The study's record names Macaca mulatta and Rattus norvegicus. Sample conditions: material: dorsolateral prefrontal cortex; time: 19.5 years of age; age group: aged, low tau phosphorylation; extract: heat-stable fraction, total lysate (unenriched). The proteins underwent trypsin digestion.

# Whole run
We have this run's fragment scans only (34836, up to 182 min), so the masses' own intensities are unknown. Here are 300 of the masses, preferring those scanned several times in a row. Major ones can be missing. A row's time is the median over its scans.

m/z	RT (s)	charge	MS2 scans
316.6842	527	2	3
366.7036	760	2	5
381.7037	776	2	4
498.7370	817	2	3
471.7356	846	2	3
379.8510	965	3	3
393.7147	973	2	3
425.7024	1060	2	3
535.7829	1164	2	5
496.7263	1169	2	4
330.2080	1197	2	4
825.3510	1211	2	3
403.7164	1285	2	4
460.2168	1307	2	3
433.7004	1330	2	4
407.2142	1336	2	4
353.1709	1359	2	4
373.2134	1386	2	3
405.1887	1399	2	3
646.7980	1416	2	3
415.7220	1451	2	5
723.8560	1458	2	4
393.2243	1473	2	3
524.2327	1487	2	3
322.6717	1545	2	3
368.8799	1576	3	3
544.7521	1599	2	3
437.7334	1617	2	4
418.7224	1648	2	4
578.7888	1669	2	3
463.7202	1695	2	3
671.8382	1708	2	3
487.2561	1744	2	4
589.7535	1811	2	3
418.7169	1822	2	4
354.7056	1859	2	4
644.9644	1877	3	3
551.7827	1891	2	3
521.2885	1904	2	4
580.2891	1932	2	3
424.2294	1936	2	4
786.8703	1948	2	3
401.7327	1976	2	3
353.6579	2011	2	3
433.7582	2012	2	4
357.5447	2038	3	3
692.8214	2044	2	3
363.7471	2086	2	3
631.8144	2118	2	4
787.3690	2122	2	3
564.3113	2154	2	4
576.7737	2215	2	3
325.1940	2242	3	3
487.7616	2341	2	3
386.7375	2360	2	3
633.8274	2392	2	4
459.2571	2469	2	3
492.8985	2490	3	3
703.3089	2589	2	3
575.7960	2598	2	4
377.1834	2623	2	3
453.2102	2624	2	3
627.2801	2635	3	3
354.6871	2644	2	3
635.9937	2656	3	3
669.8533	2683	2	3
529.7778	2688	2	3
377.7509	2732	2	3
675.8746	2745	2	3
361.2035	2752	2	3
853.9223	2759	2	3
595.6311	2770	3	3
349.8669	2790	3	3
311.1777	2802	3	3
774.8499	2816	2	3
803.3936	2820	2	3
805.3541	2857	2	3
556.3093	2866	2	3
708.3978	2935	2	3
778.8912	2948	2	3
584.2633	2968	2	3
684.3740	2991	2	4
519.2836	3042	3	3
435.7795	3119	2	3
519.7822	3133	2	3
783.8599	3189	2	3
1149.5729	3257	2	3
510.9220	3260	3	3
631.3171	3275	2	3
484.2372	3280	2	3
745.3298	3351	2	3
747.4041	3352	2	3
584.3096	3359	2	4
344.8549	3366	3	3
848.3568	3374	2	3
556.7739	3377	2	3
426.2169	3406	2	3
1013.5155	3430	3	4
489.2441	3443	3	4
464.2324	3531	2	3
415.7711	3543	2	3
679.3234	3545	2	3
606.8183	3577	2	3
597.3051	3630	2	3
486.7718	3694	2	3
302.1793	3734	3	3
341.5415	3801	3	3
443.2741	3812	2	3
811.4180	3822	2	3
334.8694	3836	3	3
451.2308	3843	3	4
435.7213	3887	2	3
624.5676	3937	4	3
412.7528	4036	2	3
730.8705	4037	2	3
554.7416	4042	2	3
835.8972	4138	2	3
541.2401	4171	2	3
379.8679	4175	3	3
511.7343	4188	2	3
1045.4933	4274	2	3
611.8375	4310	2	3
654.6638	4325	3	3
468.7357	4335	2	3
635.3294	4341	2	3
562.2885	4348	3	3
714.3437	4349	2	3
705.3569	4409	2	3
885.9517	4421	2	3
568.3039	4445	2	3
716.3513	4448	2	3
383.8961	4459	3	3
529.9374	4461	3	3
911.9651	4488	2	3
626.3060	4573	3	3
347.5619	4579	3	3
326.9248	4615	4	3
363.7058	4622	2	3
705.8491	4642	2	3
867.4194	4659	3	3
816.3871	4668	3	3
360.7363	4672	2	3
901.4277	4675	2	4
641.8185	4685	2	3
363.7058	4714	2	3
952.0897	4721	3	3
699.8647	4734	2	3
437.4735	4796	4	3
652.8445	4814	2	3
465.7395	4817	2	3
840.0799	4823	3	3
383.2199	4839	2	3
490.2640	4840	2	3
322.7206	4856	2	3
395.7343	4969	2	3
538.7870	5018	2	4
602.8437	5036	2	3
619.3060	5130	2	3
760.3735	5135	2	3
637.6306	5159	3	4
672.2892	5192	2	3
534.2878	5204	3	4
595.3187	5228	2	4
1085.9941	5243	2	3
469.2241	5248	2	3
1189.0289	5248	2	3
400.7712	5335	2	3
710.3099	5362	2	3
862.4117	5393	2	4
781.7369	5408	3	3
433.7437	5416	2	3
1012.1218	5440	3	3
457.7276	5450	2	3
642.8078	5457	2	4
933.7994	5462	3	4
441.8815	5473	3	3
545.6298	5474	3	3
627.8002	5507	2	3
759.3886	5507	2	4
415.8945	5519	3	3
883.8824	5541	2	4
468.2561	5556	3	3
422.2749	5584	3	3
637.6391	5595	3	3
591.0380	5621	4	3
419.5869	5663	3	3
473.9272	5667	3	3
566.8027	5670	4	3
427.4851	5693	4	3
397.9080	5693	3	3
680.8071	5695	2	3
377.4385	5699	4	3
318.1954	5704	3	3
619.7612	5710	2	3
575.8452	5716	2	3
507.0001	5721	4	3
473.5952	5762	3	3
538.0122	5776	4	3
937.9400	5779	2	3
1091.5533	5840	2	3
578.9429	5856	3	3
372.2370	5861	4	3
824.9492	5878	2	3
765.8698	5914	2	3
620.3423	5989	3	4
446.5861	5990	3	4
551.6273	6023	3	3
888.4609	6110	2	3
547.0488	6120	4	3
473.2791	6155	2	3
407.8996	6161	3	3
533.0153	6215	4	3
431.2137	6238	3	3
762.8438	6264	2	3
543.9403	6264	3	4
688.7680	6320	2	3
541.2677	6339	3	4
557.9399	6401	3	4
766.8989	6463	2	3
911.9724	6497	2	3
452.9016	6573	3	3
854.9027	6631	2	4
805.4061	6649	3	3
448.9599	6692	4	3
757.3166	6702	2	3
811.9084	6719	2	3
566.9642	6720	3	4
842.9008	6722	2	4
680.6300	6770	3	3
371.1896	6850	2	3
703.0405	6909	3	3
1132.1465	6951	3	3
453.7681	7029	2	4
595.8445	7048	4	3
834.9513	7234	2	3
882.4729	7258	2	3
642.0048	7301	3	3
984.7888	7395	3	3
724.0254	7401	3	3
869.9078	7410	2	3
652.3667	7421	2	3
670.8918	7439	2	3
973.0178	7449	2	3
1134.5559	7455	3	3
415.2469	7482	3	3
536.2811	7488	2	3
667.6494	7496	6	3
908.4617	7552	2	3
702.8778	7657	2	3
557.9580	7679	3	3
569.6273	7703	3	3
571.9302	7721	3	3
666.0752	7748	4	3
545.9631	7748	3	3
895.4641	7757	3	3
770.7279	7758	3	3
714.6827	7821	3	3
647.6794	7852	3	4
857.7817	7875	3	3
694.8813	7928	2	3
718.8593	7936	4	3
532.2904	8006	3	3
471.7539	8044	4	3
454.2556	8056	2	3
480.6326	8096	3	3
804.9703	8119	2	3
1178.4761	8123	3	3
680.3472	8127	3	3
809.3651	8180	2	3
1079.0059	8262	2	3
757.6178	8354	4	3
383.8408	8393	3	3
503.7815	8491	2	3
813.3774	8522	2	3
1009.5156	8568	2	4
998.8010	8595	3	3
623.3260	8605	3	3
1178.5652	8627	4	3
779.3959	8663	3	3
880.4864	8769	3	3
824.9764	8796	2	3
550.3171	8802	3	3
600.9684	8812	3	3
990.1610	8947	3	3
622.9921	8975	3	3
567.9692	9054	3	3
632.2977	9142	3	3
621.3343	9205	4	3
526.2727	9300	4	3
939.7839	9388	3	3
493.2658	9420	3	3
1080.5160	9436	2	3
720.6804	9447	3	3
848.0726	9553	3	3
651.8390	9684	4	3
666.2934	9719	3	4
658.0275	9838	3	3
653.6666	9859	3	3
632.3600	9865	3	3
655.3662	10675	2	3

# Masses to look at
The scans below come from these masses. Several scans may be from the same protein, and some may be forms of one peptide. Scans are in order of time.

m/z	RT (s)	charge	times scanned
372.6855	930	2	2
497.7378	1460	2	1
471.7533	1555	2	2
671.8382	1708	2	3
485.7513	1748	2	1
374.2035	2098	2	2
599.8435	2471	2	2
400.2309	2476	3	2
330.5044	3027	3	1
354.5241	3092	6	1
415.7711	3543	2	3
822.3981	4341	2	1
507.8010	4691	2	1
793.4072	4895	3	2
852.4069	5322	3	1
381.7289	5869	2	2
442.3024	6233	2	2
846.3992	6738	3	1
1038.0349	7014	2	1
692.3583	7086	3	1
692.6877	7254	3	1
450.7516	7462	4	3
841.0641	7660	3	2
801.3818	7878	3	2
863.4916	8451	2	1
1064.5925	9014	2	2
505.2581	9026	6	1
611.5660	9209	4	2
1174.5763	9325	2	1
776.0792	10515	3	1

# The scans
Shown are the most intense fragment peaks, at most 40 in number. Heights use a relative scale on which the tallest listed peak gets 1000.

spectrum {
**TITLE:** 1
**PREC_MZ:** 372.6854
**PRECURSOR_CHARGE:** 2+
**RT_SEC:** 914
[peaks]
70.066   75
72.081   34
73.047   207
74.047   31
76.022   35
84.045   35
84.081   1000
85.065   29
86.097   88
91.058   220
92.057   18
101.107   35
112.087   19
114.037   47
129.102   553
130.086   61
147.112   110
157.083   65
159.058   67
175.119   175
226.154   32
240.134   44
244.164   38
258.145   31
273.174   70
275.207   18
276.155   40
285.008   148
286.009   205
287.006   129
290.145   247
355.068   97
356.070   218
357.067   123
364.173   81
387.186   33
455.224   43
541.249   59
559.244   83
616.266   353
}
Peak assignments: 70.066 = imm(P), 84.081 = imm(K-NH3), 101.107 = a1+, 112.087 = imm(R-NH3), 175.119 = y1+, 290.145 = y2+, 364.173 = p-NH3++, 455.224 = b5+, 559.244 = y5+, 616.266 = y6+
Candidate: KGGPDDR, probability 0.98

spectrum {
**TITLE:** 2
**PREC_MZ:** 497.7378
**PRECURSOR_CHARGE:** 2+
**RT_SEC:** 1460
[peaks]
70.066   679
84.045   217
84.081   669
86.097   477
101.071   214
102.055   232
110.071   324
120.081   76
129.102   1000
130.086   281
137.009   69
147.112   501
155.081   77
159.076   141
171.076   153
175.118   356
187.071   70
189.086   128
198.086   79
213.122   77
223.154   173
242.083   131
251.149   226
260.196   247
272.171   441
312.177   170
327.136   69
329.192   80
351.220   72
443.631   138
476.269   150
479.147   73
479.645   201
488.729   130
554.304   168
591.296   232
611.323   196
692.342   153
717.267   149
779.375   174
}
Peak assignments: 84.045 = imm(E-H2O), 84.081 = imm(K-NH3), 86.097 = imm(L/I), 101.071 = a1+, 102.055 = imm(E), 129.102 = y1-H2O+, 130.086 = y1-NH3+, 147.112 = y1+, 198.086 = b2-H2O+, 260.196 = y2+, 476.269 = y4+, 488.729 = p-H2O++, 591.296 = y5+, 692.342 = y6+, 717.267 = b7-H2O+, 779.375 = y7+
Candidate: QSSTDSELK, probability 0.99

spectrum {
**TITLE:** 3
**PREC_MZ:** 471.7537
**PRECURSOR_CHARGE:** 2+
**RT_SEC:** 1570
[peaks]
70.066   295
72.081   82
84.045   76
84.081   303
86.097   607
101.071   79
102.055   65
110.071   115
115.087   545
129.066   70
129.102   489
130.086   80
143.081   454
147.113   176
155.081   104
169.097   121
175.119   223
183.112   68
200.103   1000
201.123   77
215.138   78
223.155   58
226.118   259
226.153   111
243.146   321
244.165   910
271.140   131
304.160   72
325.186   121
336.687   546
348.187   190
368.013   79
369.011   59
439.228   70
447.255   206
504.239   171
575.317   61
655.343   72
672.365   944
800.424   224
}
Peak assignments: 70.066 = imm(P), 72.081 = imm(V), 84.045 = imm(Q-NH3), 84.081 = imm(K-NH3), 101.071 = imm(Q), 115.087 = a2+, 129.066 = internal AG, 129.102 = y1-H2O+, 130.086 = y1-NH3+, 143.081 = b2+, 147.113 = y1+, 169.097 = internal AP, 200.103 = b3+, 226.118 = internal PQ, 243.146 = a4+, 271.140 = b4+, 325.186 = internal PQV, 336.687 = y6++, 348.187 = y3+, 439.228 = internal PQVN, 447.255 = y4+, 575.317 = y5+, 655.343 = y6-NH3+, 672.365 = y6+, 800.424 = y8+
Candidate: AAGAPQVNSK, probability 0.99

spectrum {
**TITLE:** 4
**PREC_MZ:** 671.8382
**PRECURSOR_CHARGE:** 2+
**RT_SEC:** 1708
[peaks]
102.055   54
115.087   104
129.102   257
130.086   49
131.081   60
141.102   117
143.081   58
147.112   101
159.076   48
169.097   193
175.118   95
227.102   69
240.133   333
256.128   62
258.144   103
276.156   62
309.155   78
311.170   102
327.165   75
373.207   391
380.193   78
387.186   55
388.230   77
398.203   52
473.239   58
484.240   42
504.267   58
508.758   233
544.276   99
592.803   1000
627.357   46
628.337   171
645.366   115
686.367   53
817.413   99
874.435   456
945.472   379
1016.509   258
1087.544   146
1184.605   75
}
Peak assignments: 102.055 = imm(E), 115.087 = internal AA-CO, 131.081 = a2+, 141.102 = internal AP-CO, 143.081 = internal AA, 159.076 = b2+, 169.097 = internal AP, 175.118 = y1+, 240.133 = internal APA, 256.128 = b3+, 258.144 = internal KE, 309.155 = b4-H2O+, 311.170 = internal APAA, 327.165 = b4+, 380.193 = b5-H2O+, 388.230 = y4+, 398.203 = b5+, 473.239 = y10++, 508.758 = y11++, 544.276 = y12++, 592.803 = y13++, 627.357 = y6-H2O+, 628.337 = y6-NH3+, 645.366 = y6+, 817.413 = y8+, 874.435 = y9+, 945.472 = y10+, 1016.509 = y11+, 1087.544 = y12+, 1184.605 = y13+
Candidate: SAPAAAGGDKEAAAR, probability 0.99

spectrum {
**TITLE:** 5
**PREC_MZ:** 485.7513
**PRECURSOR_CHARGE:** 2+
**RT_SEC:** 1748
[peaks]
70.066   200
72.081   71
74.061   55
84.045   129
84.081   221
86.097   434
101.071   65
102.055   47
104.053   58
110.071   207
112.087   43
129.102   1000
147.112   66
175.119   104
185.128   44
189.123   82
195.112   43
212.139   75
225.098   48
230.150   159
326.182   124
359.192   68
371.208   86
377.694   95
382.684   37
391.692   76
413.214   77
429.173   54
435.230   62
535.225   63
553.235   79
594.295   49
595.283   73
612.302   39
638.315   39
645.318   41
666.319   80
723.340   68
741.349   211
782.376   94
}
Peak assignments: 74.061 = a1+, 84.045 = imm(E-H2O), 84.081 = imm(K-NH3), 86.097 = imm(L/I), 101.071 = imm(Q), 102.055 = imm(E), 110.071 = imm(H), 189.123 = y2+, 212.139 = b2-H2O+, 225.098 = internal SH, 230.150 = b2+, 326.182 = y3+, 359.192 = b3+, 382.684 = b7-H2O++, 391.692 = b7++, 413.214 = y4+, 435.230 = y8++, 594.295 = y6-H2O+, 595.283 = y6-NH3+, 612.302 = y6+, 645.318 = b6+, 723.340 = y7-H2O+, 741.349 = y7+, 782.376 = b7+
Candidate: TKEQASHLG, probability 0.99

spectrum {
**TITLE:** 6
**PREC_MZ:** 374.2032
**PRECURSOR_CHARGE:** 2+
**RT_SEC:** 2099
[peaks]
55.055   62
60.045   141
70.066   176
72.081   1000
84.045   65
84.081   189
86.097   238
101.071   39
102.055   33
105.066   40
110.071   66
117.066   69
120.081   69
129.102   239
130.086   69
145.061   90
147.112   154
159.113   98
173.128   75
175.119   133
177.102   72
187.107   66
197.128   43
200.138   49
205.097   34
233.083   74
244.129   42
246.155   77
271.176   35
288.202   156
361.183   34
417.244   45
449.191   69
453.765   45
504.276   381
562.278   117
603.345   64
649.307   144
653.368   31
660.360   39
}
Peak assignments: 60.045 = imm(S), 72.081 = imm(V), 84.045 = imm(E-H2O), 86.097 = imm(L/I), 102.055 = imm(E), 117.066 = a2+, 145.061 = b2+, 159.113 = internal SV-CO, 175.119 = y1+, 187.107 = internal SV, 244.129 = b3+, 504.276 = y4+, 603.345 = y5+
Candidate: GSVLSER, probability 0.35 / VSGSEIR, probability 0.10
The evidence is split between these peptides.

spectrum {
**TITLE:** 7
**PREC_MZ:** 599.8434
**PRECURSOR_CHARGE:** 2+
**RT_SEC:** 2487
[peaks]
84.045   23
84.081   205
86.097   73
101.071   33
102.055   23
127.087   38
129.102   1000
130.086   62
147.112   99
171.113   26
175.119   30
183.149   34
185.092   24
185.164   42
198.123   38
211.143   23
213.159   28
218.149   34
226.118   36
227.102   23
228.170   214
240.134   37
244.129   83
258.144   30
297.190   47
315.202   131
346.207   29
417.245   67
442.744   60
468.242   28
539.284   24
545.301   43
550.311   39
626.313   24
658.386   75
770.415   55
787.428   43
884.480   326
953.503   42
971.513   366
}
Peak assignments: 84.045 = imm(E-H2O), 84.081 = imm(K-NH3), 86.097 = imm(L/I), 101.071 = imm(Q), 102.055 = imm(E), 129.102 = y1-H2O+, 130.086 = y1-NH3+, 147.112 = y1+, 185.092 = internal SP, 211.143 = b2-NH3+, 218.149 = y2+, 227.102 = internal PE, 228.170 = b2+, 297.190 = b3-H2O+, 315.202 = b3+, 346.207 = y3+, 417.245 = y4+, 442.744 = y8++, 468.242 = internal PELQ, 539.284 = internal PELQA, 545.301 = y5+, 550.311 = y10++, 658.386 = y6+, 787.428 = y7+, 884.480 = y8+, 953.503 = y9-H2O+, 971.513 = y9+
Candidate: VKSPELQAQAK, probability 0.99

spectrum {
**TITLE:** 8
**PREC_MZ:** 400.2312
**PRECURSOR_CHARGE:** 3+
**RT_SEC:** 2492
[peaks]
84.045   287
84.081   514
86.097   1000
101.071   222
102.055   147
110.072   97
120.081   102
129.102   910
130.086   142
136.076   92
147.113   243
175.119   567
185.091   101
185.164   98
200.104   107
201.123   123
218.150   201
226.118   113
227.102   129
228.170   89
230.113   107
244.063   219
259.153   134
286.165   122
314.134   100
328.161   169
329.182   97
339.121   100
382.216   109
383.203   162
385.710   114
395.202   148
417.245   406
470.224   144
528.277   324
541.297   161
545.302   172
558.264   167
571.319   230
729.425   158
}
Same neutral mass as scan 7, at another charge and at about the same time. Recurring here: that scan's b2+, y1+, y2+, y4+ and y5+.
Peak assignments: 84.045 = imm(E-H2O), 84.081 = imm(K-NH3), 86.097 = imm(L/I), 101.071 = imm(Q), 102.055 = imm(E), 129.102 = y1-H2O+, 130.086 = y1-NH3+, 147.113 = y1+, 201.123 = y2-NH3+, 218.150 = y2+, 228.170 = b2+, 314.134 = internal SPE, 328.161 = internal QAQ, 329.182 = y3-NH3+, 417.245 = y4+, 528.277 = y5-NH3+, 541.297 = b5+, 545.302 = y5+
Candidate: VKSPELQAQAK, probability 0.99

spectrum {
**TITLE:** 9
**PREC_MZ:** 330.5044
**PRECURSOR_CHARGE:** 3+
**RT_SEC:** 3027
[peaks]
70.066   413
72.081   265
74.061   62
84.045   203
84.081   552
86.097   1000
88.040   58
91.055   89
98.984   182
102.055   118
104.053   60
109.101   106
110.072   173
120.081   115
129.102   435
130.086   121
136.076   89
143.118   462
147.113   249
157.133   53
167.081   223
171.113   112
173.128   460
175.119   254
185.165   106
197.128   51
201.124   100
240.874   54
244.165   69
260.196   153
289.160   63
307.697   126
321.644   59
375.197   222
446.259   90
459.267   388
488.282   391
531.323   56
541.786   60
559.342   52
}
Peak assignments: 70.066 = imm(P), 74.061 = y1++, 84.045 = imm(E-H2O), 84.081 = imm(K-NH3), 86.097 = imm(L/I), 88.040 = imm(D), 102.055 = a1+, 104.053 = imm(M), 129.102 = y1-H2O+, 130.086 = y1-NH3+, 147.113 = y1+, 260.196 = y2+, 307.697 = y5++
Candidate: EMDPEKLK, probability 0.85

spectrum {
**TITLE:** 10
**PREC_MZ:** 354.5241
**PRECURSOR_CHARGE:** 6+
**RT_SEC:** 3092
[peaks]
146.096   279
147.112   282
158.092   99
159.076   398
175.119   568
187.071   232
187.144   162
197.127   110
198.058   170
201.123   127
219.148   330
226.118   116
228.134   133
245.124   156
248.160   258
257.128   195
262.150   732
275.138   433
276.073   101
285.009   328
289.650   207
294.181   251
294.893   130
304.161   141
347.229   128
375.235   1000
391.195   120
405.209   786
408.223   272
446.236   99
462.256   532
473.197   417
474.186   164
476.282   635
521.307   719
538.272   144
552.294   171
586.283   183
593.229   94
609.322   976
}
Peak assignments: no assignments
Candidate: unidentified

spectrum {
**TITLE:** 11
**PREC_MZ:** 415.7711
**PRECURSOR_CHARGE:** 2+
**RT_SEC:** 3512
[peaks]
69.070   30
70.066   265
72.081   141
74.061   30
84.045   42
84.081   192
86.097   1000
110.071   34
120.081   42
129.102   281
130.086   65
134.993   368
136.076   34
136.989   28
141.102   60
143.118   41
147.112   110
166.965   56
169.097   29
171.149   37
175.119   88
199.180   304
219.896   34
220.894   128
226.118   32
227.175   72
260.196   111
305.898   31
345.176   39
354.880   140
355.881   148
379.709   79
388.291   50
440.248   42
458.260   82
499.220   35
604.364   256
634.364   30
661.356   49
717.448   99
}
Peak assignments: 74.061 = imm(T), 84.081 = imm(K-NH3), 86.097 = imm(L/I), 129.102 = y1-H2O+, 130.086 = y1-NH3+, 147.112 = y1+, 199.180 = a2+, 227.175 = b2+, 260.196 = y2+, 345.176 = internal TDK, 388.291 = y3+, 458.260 = internal LTDK, 604.364 = y5+, 717.448 = y6+
Candidate: ILTDKLK, probability 0.80

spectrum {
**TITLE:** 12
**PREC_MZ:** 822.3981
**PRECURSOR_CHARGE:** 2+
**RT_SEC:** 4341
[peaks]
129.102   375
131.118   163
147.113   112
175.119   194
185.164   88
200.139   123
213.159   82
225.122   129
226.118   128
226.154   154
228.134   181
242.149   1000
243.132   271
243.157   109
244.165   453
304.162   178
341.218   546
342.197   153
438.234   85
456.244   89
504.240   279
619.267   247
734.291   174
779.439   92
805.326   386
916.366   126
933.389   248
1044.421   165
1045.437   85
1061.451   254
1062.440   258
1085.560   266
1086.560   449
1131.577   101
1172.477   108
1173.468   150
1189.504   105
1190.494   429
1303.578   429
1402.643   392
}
Peak assignments: 175.119 = y1+, 185.164 = internal VL-CO, 200.139 = internal QV-CO, 213.159 = internal VL, 225.122 = b2-NH3+, 228.134 = internal QV, 242.149 = b2+, 243.132 = internal LQ[Deamidated], 304.162 = y2+, 341.218 = b3+, 504.240 = y4+, 619.267 = y5+, 734.291 = y6+, 805.326 = y7+, 916.366 = y8-NH3+, 933.389 = y8+, 1044.421 = y9-NH3+, 1061.451 = y9+, 1172.477 = y10-H2O+, 1173.468 = y10-NH3+, 1190.494 = y10+, 1303.578 = y11+, 1402.643 = y12+
Candidate: IQVLQ[Deamidated]QQADDAEER, probability 0.75 / IQVLQQ[Deamidated]QADDAEER, probability 0.25
The peaks do not settle the modification site.

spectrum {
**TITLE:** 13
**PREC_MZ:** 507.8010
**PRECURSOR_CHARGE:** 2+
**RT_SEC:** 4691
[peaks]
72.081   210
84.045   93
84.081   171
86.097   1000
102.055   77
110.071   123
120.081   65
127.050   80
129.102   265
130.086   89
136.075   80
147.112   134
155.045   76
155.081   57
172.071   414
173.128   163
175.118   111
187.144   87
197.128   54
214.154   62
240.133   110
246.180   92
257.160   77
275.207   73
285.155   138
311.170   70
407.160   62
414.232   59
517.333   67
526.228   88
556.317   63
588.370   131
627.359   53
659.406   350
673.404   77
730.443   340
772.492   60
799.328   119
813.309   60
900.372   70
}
Peak assignments: 72.081 = imm(V), 84.081 = imm(K-NH3), 86.097 = imm(L/I), 129.102 = y1-H2O+, 130.086 = y1-NH3+, 147.112 = y1+, 155.045 = b2-NH3+, 172.071 = b2+, 246.180 = y2+, 257.160 = a3+, 285.155 = b3+, 517.333 = y5+, 588.370 = y6+, 659.406 = y7+, 730.443 = y8+
Candidate: GNIAAATGLVK, probability 0.99

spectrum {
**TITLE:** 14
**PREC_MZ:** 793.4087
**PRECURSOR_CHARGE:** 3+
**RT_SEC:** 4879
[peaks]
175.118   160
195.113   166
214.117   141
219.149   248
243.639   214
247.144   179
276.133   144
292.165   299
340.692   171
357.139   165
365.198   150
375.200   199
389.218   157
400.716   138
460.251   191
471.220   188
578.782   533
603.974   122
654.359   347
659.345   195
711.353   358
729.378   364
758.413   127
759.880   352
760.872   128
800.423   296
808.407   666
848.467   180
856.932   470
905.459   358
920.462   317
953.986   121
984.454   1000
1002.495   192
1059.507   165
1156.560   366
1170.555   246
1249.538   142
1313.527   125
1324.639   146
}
Peak assignments: 175.118 = y1+, 195.113 = internal PP, 219.149 = a2+, 247.144 = b2+, 276.133 = internal FQ, 292.165 = internal PPP, 357.139 = internal PSGD, 365.198 = y6++, 375.200 = b3+, 389.218 = internal PPPP, 400.716 = y7++, 460.251 = internal PPPPA, 578.782 = y11++, 711.353 = y14++, 759.880 = y15++, 800.423 = y7+, 808.407 = y16++, 856.932 = y17++, 905.459 = y18++, 953.986 = y19++, 1059.507 = y10+, 1156.560 = y11+, 1324.639 = y13+
Candidate: VFQPPPPPPPPAPSGDAPAEKER, probability 0.99

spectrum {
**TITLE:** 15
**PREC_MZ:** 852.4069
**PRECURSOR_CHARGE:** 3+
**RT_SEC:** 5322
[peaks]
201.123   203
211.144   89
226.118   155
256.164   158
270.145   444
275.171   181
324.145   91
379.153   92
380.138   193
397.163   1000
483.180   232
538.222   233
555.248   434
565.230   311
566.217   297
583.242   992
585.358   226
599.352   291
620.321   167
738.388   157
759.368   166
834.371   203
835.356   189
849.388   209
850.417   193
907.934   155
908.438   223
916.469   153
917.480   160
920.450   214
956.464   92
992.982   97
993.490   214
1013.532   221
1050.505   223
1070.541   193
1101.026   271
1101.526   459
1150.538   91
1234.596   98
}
Peak assignments: no assignments
Candidate: unknown

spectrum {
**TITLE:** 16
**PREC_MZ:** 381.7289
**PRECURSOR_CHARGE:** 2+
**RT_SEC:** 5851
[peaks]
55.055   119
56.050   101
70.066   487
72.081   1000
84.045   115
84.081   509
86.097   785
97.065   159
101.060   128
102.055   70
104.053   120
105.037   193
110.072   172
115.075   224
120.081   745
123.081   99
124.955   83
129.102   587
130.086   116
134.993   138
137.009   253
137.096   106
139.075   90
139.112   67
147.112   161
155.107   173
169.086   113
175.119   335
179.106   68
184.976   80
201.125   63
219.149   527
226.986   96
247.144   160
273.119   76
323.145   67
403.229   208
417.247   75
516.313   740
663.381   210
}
Peak assignments: 72.081 = imm(V), 84.045 = imm(Q-NH3), 84.081 = imm(K-NH3), 86.097 = imm(L/I), 120.081 = imm(F), 129.102 = y1-H2O+, 130.086 = y1-NH3+, 147.112 = y1+, 201.125 = y2-NH3+, 219.149 = a2+, 247.144 = b2+, 403.229 = y4+, 417.247 = b4+, 516.313 = y5+
Candidate: FVLGQAK, probability 0.45 / FVIGQAK, probability 0.45
I/L variants: identical fragment masses.

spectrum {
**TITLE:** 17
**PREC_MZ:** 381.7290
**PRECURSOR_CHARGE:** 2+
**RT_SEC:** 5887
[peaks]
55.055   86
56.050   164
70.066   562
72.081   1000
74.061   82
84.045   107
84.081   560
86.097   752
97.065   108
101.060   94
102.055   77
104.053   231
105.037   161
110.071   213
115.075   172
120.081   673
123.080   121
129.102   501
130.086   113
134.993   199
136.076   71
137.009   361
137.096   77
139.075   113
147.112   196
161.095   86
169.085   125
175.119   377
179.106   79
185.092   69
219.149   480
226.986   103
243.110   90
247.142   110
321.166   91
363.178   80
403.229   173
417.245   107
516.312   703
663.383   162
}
Peak assignments: 72.081 = imm(V), 84.045 = imm(Q-NH3), 84.081 = imm(K-NH3), 86.097 = imm(L/I), 120.081 = imm(F), 129.102 = y1-H2O+, 130.086 = y1-NH3+, 147.112 = y1+, 219.149 = a2+, 247.142 = b2+, 403.229 = y4+, 417.245 = b4+, 516.312 = y5+
Candidate: FVLGQAK, probability 0.45 / FVIGQAK, probability 0.45
I/L variants: identical fragment masses.

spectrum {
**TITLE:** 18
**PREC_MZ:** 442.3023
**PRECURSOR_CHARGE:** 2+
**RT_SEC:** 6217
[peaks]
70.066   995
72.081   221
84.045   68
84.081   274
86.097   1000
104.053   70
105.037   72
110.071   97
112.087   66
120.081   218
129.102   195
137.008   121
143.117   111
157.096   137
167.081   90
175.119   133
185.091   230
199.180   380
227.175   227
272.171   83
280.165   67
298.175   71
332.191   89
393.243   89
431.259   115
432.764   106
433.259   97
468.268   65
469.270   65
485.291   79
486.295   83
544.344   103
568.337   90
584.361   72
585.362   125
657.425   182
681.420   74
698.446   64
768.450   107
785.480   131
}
Peak assignments: 72.081 = imm(V), 84.045 = imm(Q-NH3), 84.081 = imm(K-NH3), 86.097 = imm(L/I), 129.102 = y1-H2O+, 199.180 = a2+, 227.175 = b2+, 332.191 = y3+, 431.259 = y4+, 544.344 = y5+, 657.425 = y6+
Candidate: LLLLVQGK, probability 0.98

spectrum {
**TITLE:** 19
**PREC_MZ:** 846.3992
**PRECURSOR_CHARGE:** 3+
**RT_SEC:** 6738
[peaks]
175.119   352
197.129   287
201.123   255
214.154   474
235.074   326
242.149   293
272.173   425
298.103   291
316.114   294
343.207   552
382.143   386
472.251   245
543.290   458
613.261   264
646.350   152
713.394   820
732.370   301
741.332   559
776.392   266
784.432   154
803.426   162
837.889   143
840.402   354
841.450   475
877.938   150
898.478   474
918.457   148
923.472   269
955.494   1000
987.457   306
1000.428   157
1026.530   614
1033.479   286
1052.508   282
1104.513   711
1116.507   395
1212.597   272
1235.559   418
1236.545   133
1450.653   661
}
Peak assignments: 175.119 = y1+, 214.154 = internal LQ-CO, 235.074 = b2+, 242.149 = internal LQ, 272.173 = y2+, 343.207 = y3+, 382.143 = b3+, 472.251 = y4+, 543.290 = y5+, 713.394 = y7+, 784.432 = y8+, 841.450 = y9+, 898.478 = y10+, 955.494 = y11+, 1026.530 = y12+, 1212.597 = y14+
Candidate: SM[Oxidation]FLQMGTTAGPSGEAGGGAGLAEAPR, probability 0.98

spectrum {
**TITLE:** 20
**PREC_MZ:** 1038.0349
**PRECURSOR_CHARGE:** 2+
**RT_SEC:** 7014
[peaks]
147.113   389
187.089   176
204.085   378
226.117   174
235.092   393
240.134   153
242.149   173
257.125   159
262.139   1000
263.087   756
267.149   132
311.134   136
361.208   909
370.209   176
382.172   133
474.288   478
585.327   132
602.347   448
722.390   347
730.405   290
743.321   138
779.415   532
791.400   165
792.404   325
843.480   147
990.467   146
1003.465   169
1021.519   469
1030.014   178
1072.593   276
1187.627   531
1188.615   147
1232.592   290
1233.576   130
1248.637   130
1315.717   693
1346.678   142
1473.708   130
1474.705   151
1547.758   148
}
Peak assignments: 147.113 = y1+, 235.092 = a2+, 242.149 = internal QL, 257.125 = internal QQ, 262.139 = y2+, 263.087 = b2+, 361.208 = y3+, 370.209 = internal QLQ, 474.288 = y4+, 585.327 = y5-NH3+, 602.347 = y5+, 730.405 = y6+, 743.321 = b7-NH3+, 843.480 = y7+, 1003.465 = b9+, 1072.593 = y9+, 1187.627 = y10+, 1315.717 = y11+, 1473.708 = b13+, 1474.705 = b13+ isotope
Candidate: MMVGNNLKDTQLQQIVDK, probability 0.99

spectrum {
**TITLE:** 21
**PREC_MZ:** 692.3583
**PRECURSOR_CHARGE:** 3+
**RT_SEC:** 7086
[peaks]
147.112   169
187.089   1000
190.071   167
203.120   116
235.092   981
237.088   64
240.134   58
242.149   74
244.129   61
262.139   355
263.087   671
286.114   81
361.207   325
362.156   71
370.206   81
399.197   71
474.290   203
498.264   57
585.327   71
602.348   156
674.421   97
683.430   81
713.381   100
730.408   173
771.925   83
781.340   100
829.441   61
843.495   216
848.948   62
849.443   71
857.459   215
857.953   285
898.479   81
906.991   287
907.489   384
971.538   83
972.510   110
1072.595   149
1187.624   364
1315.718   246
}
Same neutral mass as scan 20, at another charge. Recurring here: that scan's y3+, y4+, y5+, y6+, y7+, y9+, y10+ and y11+.
Peak assignments: 147.112 = y1+, 235.092 = a2+, 242.149 = internal QL, 244.129 = y2-H2O+, 262.139 = y2+, 263.087 = b2+, 286.114 = internal GNN, 361.207 = y3+, 362.156 = b3+, 370.206 = internal QLQ, 399.197 = internal GNNL, 474.290 = y4+, 498.264 = internal QLQQ, 585.327 = y5-NH3+, 602.348 = y5+, 713.381 = y6-NH3+, 730.408 = y6+, 771.925 = y13++, 843.495 = y7+, 848.948 = y15-NH3++, 849.443 = y15-NH3++ isotope, 857.459 = y15++, 857.953 = y15++ isotope, 906.991 = y16++, 907.489 = y16++ isotope, 972.510 = y17++, 1072.595 = y9+, 1187.624 = y10+, 1315.718 = y11+
Candidate: MMVGNNLKDTQLQQIVDK, probability 0.99

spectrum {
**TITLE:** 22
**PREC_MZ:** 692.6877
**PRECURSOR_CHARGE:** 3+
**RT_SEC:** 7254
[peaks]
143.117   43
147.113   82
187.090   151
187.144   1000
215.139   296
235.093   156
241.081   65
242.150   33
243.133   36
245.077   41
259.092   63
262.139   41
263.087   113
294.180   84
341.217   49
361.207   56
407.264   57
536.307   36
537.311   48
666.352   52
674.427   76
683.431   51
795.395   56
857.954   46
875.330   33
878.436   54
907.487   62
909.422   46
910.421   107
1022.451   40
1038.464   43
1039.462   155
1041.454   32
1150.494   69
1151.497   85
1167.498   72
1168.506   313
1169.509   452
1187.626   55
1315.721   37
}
Peak assignments: 147.113 = y1+, 235.093 = a2+, 245.077 = b2-H2O+, 262.139 = y2+, 263.087 = b2+, 361.207 = y3+, 857.954 = y15++, 907.487 = y16++, 1187.626 = y10+, 1315.721 = y11+
Candidate: MMVGN[Deamidated]NLKDTQLQQIVDK, probability 0.45 / MMVGNN[Deamidated]LKDTQLQQIVDK, probability 0.40
The peaks do not settle the modification site.

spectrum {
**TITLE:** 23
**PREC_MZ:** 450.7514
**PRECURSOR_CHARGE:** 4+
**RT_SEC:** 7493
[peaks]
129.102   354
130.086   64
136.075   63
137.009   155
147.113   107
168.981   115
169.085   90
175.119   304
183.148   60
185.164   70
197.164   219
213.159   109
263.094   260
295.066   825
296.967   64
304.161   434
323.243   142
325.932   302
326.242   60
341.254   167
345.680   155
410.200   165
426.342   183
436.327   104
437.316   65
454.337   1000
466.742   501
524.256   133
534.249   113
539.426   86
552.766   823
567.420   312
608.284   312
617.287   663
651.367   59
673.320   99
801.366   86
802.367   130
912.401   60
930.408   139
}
Peak assignments: 175.119 = y1+, 185.164 = internal LV-CO, 213.159 = internal LV, 304.161 = y2+, 323.243 = b3-H2O+, 326.242 = internal LVI, 341.254 = b3+, 345.680 = y5++, 410.200 = y6++, 426.342 = a4+, 436.327 = b4-H2O+, 454.337 = b4+, 466.742 = y7++, 524.256 = y8++, 534.249 = y4+, 539.426 = a5+, 552.766 = y9++, 567.420 = b5+, 608.284 = y10-H2O++, 617.287 = y10++, 673.320 = y5-NH3+, 802.367 = y6-NH3+
Candidate: KLVIIEGDLERTEER, probability 0.99

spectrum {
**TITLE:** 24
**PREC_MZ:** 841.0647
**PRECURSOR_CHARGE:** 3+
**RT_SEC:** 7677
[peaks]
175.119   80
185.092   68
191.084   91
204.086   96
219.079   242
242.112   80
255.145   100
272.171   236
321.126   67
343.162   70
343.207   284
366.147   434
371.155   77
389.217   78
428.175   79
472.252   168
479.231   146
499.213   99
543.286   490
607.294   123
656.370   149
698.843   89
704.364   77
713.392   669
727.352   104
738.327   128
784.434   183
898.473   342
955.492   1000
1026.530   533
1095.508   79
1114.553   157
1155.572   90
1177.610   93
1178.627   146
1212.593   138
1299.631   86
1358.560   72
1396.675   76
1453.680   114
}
Against scan 19, the neutral mass is about 16.00 Da lighter. Recurring here: that scan's y4+, y5+, y7+, y8+, y10+, y11+, y12+ and y14+. Moved by the same mass: that scan's b3+ to 366.147.
Peak assignments: 175.119 = y1+, 185.092 = internal PS, 191.084 = a2+, 219.079 = b2+, 242.112 = internal GPS, 255.145 = y2-NH3+, 272.171 = y2+, 343.207 = y3+, 366.147 = b3+, 371.155 = internal PSGE, 389.217 = internal FLQ, 472.252 = y4+, 479.231 = b4+, 499.213 = internal PSGEAG, 543.286 = y5+, 607.294 = b5+, 656.370 = y6+, 698.843 = y16++, 713.392 = y7+, 727.352 = y17++, 738.327 = b6+, 784.434 = y8+, 898.473 = y10+, 955.492 = y11+, 1026.530 = y12+, 1155.572 = y13+, 1212.593 = y14+, 1299.631 = y15+, 1396.675 = y16+
Candidate: SMFLQMGTTAGPSGEAGGGAGLAEAPR, probability 0.99

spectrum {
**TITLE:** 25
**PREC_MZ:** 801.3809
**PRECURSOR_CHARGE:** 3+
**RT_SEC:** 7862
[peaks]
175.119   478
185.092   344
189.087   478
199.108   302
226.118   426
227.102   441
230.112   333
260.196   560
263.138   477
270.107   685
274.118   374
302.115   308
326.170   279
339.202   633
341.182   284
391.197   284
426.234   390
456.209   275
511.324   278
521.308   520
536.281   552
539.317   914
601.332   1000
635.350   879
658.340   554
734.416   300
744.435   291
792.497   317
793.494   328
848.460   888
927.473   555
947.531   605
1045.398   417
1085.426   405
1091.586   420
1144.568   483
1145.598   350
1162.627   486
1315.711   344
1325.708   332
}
Peak assignments: 189.087 = b2+, 260.196 = y2+, 302.115 = b3-H2O+, 744.435 = y6+, 927.473 = y16++, 1091.586 = y9+, 1145.598 = y10-NH3+, 1162.627 = y10+
Candidate: STMDNPTTTQYASLM[Oxidation]HSFILK, probability 0.90

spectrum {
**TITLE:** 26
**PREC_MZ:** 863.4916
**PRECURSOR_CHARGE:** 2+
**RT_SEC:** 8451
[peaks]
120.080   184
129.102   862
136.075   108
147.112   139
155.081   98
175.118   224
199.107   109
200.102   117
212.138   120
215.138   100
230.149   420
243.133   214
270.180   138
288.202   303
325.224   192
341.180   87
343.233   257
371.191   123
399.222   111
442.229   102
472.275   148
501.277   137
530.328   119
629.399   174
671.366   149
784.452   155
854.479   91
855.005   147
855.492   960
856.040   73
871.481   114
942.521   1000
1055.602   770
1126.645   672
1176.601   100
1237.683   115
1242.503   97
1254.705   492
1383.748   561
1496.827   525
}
Peak assignments: 175.118 = y1+, 200.102 = internal QA, 212.138 = b2-H2O+, 215.138 = internal LE-CO, 230.149 = b2+, 243.133 = internal LE, 288.202 = y2+, 325.224 = b3-H2O+, 343.233 = b3+, 371.191 = internal LEQ, 442.229 = internal LEQA, 472.275 = b4+, 530.328 = y4+, 629.399 = y5+, 671.366 = b6+, 784.452 = b7+, 854.479 = p-H2O++, 855.492 = y7+, 871.481 = b8+, 942.521 = y8+, 1055.602 = y9+, 1126.645 = y10+, 1237.683 = y11-NH3+, 1254.705 = y11+, 1383.748 = y12+, 1496.827 = y13+
Candidate: TKLEQALSPEVLELR, probability 0.99

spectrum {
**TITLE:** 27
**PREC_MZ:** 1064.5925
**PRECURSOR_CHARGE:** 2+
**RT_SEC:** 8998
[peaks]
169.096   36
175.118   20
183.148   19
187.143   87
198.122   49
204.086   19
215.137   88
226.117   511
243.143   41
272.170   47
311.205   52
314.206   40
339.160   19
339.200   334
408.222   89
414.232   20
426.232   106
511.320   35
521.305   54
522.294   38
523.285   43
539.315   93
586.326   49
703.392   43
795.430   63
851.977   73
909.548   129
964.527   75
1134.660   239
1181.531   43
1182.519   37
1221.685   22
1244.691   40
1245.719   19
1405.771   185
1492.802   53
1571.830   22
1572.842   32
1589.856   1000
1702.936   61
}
Peak assignments: no assignments
Candidate: not identified

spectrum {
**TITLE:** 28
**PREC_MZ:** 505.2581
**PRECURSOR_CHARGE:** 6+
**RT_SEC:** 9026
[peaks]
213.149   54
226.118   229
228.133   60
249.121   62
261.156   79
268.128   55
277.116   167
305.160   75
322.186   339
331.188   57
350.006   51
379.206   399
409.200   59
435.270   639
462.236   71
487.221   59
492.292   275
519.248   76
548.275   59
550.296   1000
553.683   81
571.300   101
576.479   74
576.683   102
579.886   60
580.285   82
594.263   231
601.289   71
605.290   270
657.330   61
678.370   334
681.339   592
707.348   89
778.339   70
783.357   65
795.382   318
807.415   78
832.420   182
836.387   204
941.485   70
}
Peak assignments: no assignments
Candidate: unassigned
A peptide near this m/z would explain some peaks: AKFEELNMDLFR (3+), giving 322.186 = y2+, 435.270 = y3+, 550.296 = y4+, 605.290 = b5+, 681.339 = y5+, 795.382 = y6+, 832.420 = b7+

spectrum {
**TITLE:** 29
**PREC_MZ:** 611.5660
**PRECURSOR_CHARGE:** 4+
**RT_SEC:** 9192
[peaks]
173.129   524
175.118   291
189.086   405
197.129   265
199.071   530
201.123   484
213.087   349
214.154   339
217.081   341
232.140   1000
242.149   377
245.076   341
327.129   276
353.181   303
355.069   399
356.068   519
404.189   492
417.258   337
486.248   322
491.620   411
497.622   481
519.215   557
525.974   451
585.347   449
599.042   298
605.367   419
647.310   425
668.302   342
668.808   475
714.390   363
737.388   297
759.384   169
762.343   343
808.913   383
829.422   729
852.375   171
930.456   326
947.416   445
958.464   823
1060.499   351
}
Peak assignments: 175.118 = y1+, 189.086 = a2+, 199.071 = b2-H2O+, 217.081 = b2+, 232.140 = y2+, 327.129 = b3-H2O+, 404.189 = y4+, 519.215 = y5+, 647.310 = y6+, 759.384 = y14++, 762.343 = y7+, 808.913 = y15++, 947.416 = y9+, 1060.499 = y10+
Candidate: DTQLQQIVDKTIINADKDGDGR, probability 0.99

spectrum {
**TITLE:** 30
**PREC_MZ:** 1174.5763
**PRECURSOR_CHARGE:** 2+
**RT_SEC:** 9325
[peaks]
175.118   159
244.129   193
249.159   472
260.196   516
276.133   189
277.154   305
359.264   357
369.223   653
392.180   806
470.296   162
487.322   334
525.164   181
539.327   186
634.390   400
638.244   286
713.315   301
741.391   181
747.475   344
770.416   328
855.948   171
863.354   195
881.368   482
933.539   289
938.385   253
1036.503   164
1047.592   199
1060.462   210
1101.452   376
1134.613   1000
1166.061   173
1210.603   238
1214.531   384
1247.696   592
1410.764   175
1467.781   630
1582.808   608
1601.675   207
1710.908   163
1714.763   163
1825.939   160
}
Peak assignments: 244.129 = internal DK, 249.159 = a2+, 260.196 = y2+, 276.133 = internal FQ, 277.154 = b2+, 359.264 = y3+, 392.180 = b3+, 470.296 = y4-NH3+, 487.322 = y4+, 525.164 = internal YDMD, 634.390 = y5+, 638.244 = b5+, 747.475 = y6+, 855.948 = y15++, 863.354 = b7-H2O+, 881.368 = b7+, 933.539 = y8+, 938.385 = b8+, 1036.503 = y18++, 1101.452 = b9+, 1134.613 = y10+, 1166.061 = p-NH3++, 1214.531 = b10+, 1247.696 = y11+, 1410.764 = y12+, 1467.781 = y13+, 1582.808 = y14+, 1601.675 = b14+, 1710.908 = y15+, 1714.763 = b15+, 1825.939 = y16+
Candidate: IYDMDKDGYISNGELFQVLK, probability 0.99

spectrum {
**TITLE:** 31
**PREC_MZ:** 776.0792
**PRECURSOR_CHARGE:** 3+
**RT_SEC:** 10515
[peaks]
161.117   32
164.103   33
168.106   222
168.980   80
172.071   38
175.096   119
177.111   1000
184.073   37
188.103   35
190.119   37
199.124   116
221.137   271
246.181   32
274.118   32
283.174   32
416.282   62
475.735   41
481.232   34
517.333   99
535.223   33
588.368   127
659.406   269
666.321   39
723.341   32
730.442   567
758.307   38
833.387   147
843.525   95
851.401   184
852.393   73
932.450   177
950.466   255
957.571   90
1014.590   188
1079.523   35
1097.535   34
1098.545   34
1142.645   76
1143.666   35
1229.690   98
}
Against scan 13, this peptide measures about 1311.63 Da heavier. The peaks in common include that scan's y2+, y5+, y6+, y7+ and y8+.
Peak assignments: 172.071 = internal GN, 246.181 = y2+, 416.282 = y4+, 475.735 = b10++, 517.333 = y5+, 535.223 = b5-H2O+, 588.368 = y6+, 659.406 = y7+, 666.321 = b6+, 723.341 = b7+, 730.442 = y8+, 833.387 = b9-H2O+, 843.525 = y9+, 851.401 = b9+, 932.450 = b10-H2O+, 950.466 = b10+, 957.571 = y10+, 1014.590 = y11+, 1079.523 = b11-H2O+, 1097.535 = b11+, 1098.545 = b11+ isotope, 1142.645 = y13+, 1229.690 = y14+
Candidate: EQASHLGGAVFSGAGNIAAATGLVK, probability 0.99

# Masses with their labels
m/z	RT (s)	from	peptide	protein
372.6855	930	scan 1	KGGPDDR	EIF4H
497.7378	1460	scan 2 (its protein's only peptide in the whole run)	QSSTDSELK	R3HDM2 (rests on one peptide)
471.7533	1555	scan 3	AAGAPQVNSK	PPP1R9B
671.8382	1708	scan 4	SAPAAAGGDKEAAAR	PPP1R9B
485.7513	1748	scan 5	TKEQASHLG	Beta-synuclein (A0A8J8Y699)
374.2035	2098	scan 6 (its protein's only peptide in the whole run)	GSVLSER (only a guess)	Dnajc17, if the peptide is right (rests on one peptide)
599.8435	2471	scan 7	VKSPELQAQAK	APOA2
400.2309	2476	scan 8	VKSPELQAQAK	APOA2
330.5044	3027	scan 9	EMDPEKLK	DNAJC6
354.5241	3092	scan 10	unknown	-
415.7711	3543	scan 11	ILTDKLK (uncertain)	TPM3, if the peptide is right
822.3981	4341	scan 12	IQVLQ[Deamidated]QQADDAEER (site uncertain)	TPM3
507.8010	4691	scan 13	GNIAAATGLVK	Beta-synuclein (A0A8J8Y699)
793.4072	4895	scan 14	VFQPPPPPPPPAPSGDAPAEKER	PPP1R9B
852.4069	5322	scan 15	unknown	-
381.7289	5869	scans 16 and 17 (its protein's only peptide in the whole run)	FVLGQAK (I or L uncertain)	BLOC1S5 (rests on one peptide)
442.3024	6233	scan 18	LLLLVQGK	NOL3
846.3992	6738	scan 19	SM[Oxidation]FLQMGTTAGPSGEAGGGAGLAEAPR	PPP1R9B
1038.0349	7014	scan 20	MMVGNNLKDTQLQQIVDK	Ppp3r1
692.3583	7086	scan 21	MMVGNNLKDTQLQQIVDK	Ppp3r1
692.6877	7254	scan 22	MMVGN[Deamidated]NLKDTQLQQIVDK (site uncertain)	Ppp3r1
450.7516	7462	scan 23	KLVIIEGDLERTEER	TPM3
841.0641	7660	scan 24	SMFLQMGTTAGPSGEAGGGAGLAEAPR	PPP1R9B
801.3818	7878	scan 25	STMDNPTTTQYASLM[Oxidation]HSFILK	DYNLRB1
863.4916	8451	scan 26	TKLEQALSPEVLELR	BOLA1
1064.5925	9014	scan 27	unknown	-
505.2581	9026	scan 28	unknown	-
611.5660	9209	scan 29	DTQLQQIVDKTIINADKDGDGR	Ppp3r1
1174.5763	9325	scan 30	IYDMDKDGYISNGELFQVLK	Ppp3r1
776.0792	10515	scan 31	EQASHLGGAVFSGAGNIAAATGLVK	Beta-synuclein (A0A8J8Y699)

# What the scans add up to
- Scans 3, 4, 14, 19 and 24: 4 peptides of Protein phosphatase 1 regulatory subunit 9B (PPP1R9B, F7G993). These scans cover residues 59-85, 154-168, 233-242 and 250-272 of its 818 residues.
- Scans 5, 13 and 31: 3 peptides of Beta-synuclein (EGK_17180, A0A8J8Y699). These scans cover residues 59-85 of its 134 residues.
- Scans 12 and 23: 2 peptides of Tropomyosin alpha-3 chain isoform 4 (TPM3, H9EN02). These scans cover residues 14-27 and 132-146 of its 248 residues. Scan 11 may belong here too.
- Scans 20, 21, 22, 29 and 30: 3 peptides of Calcineurin subunit B type 1 (Ppp3r1, P63100, Rattus norvegicus). These scans cover residues 98-147 of its 170 residues.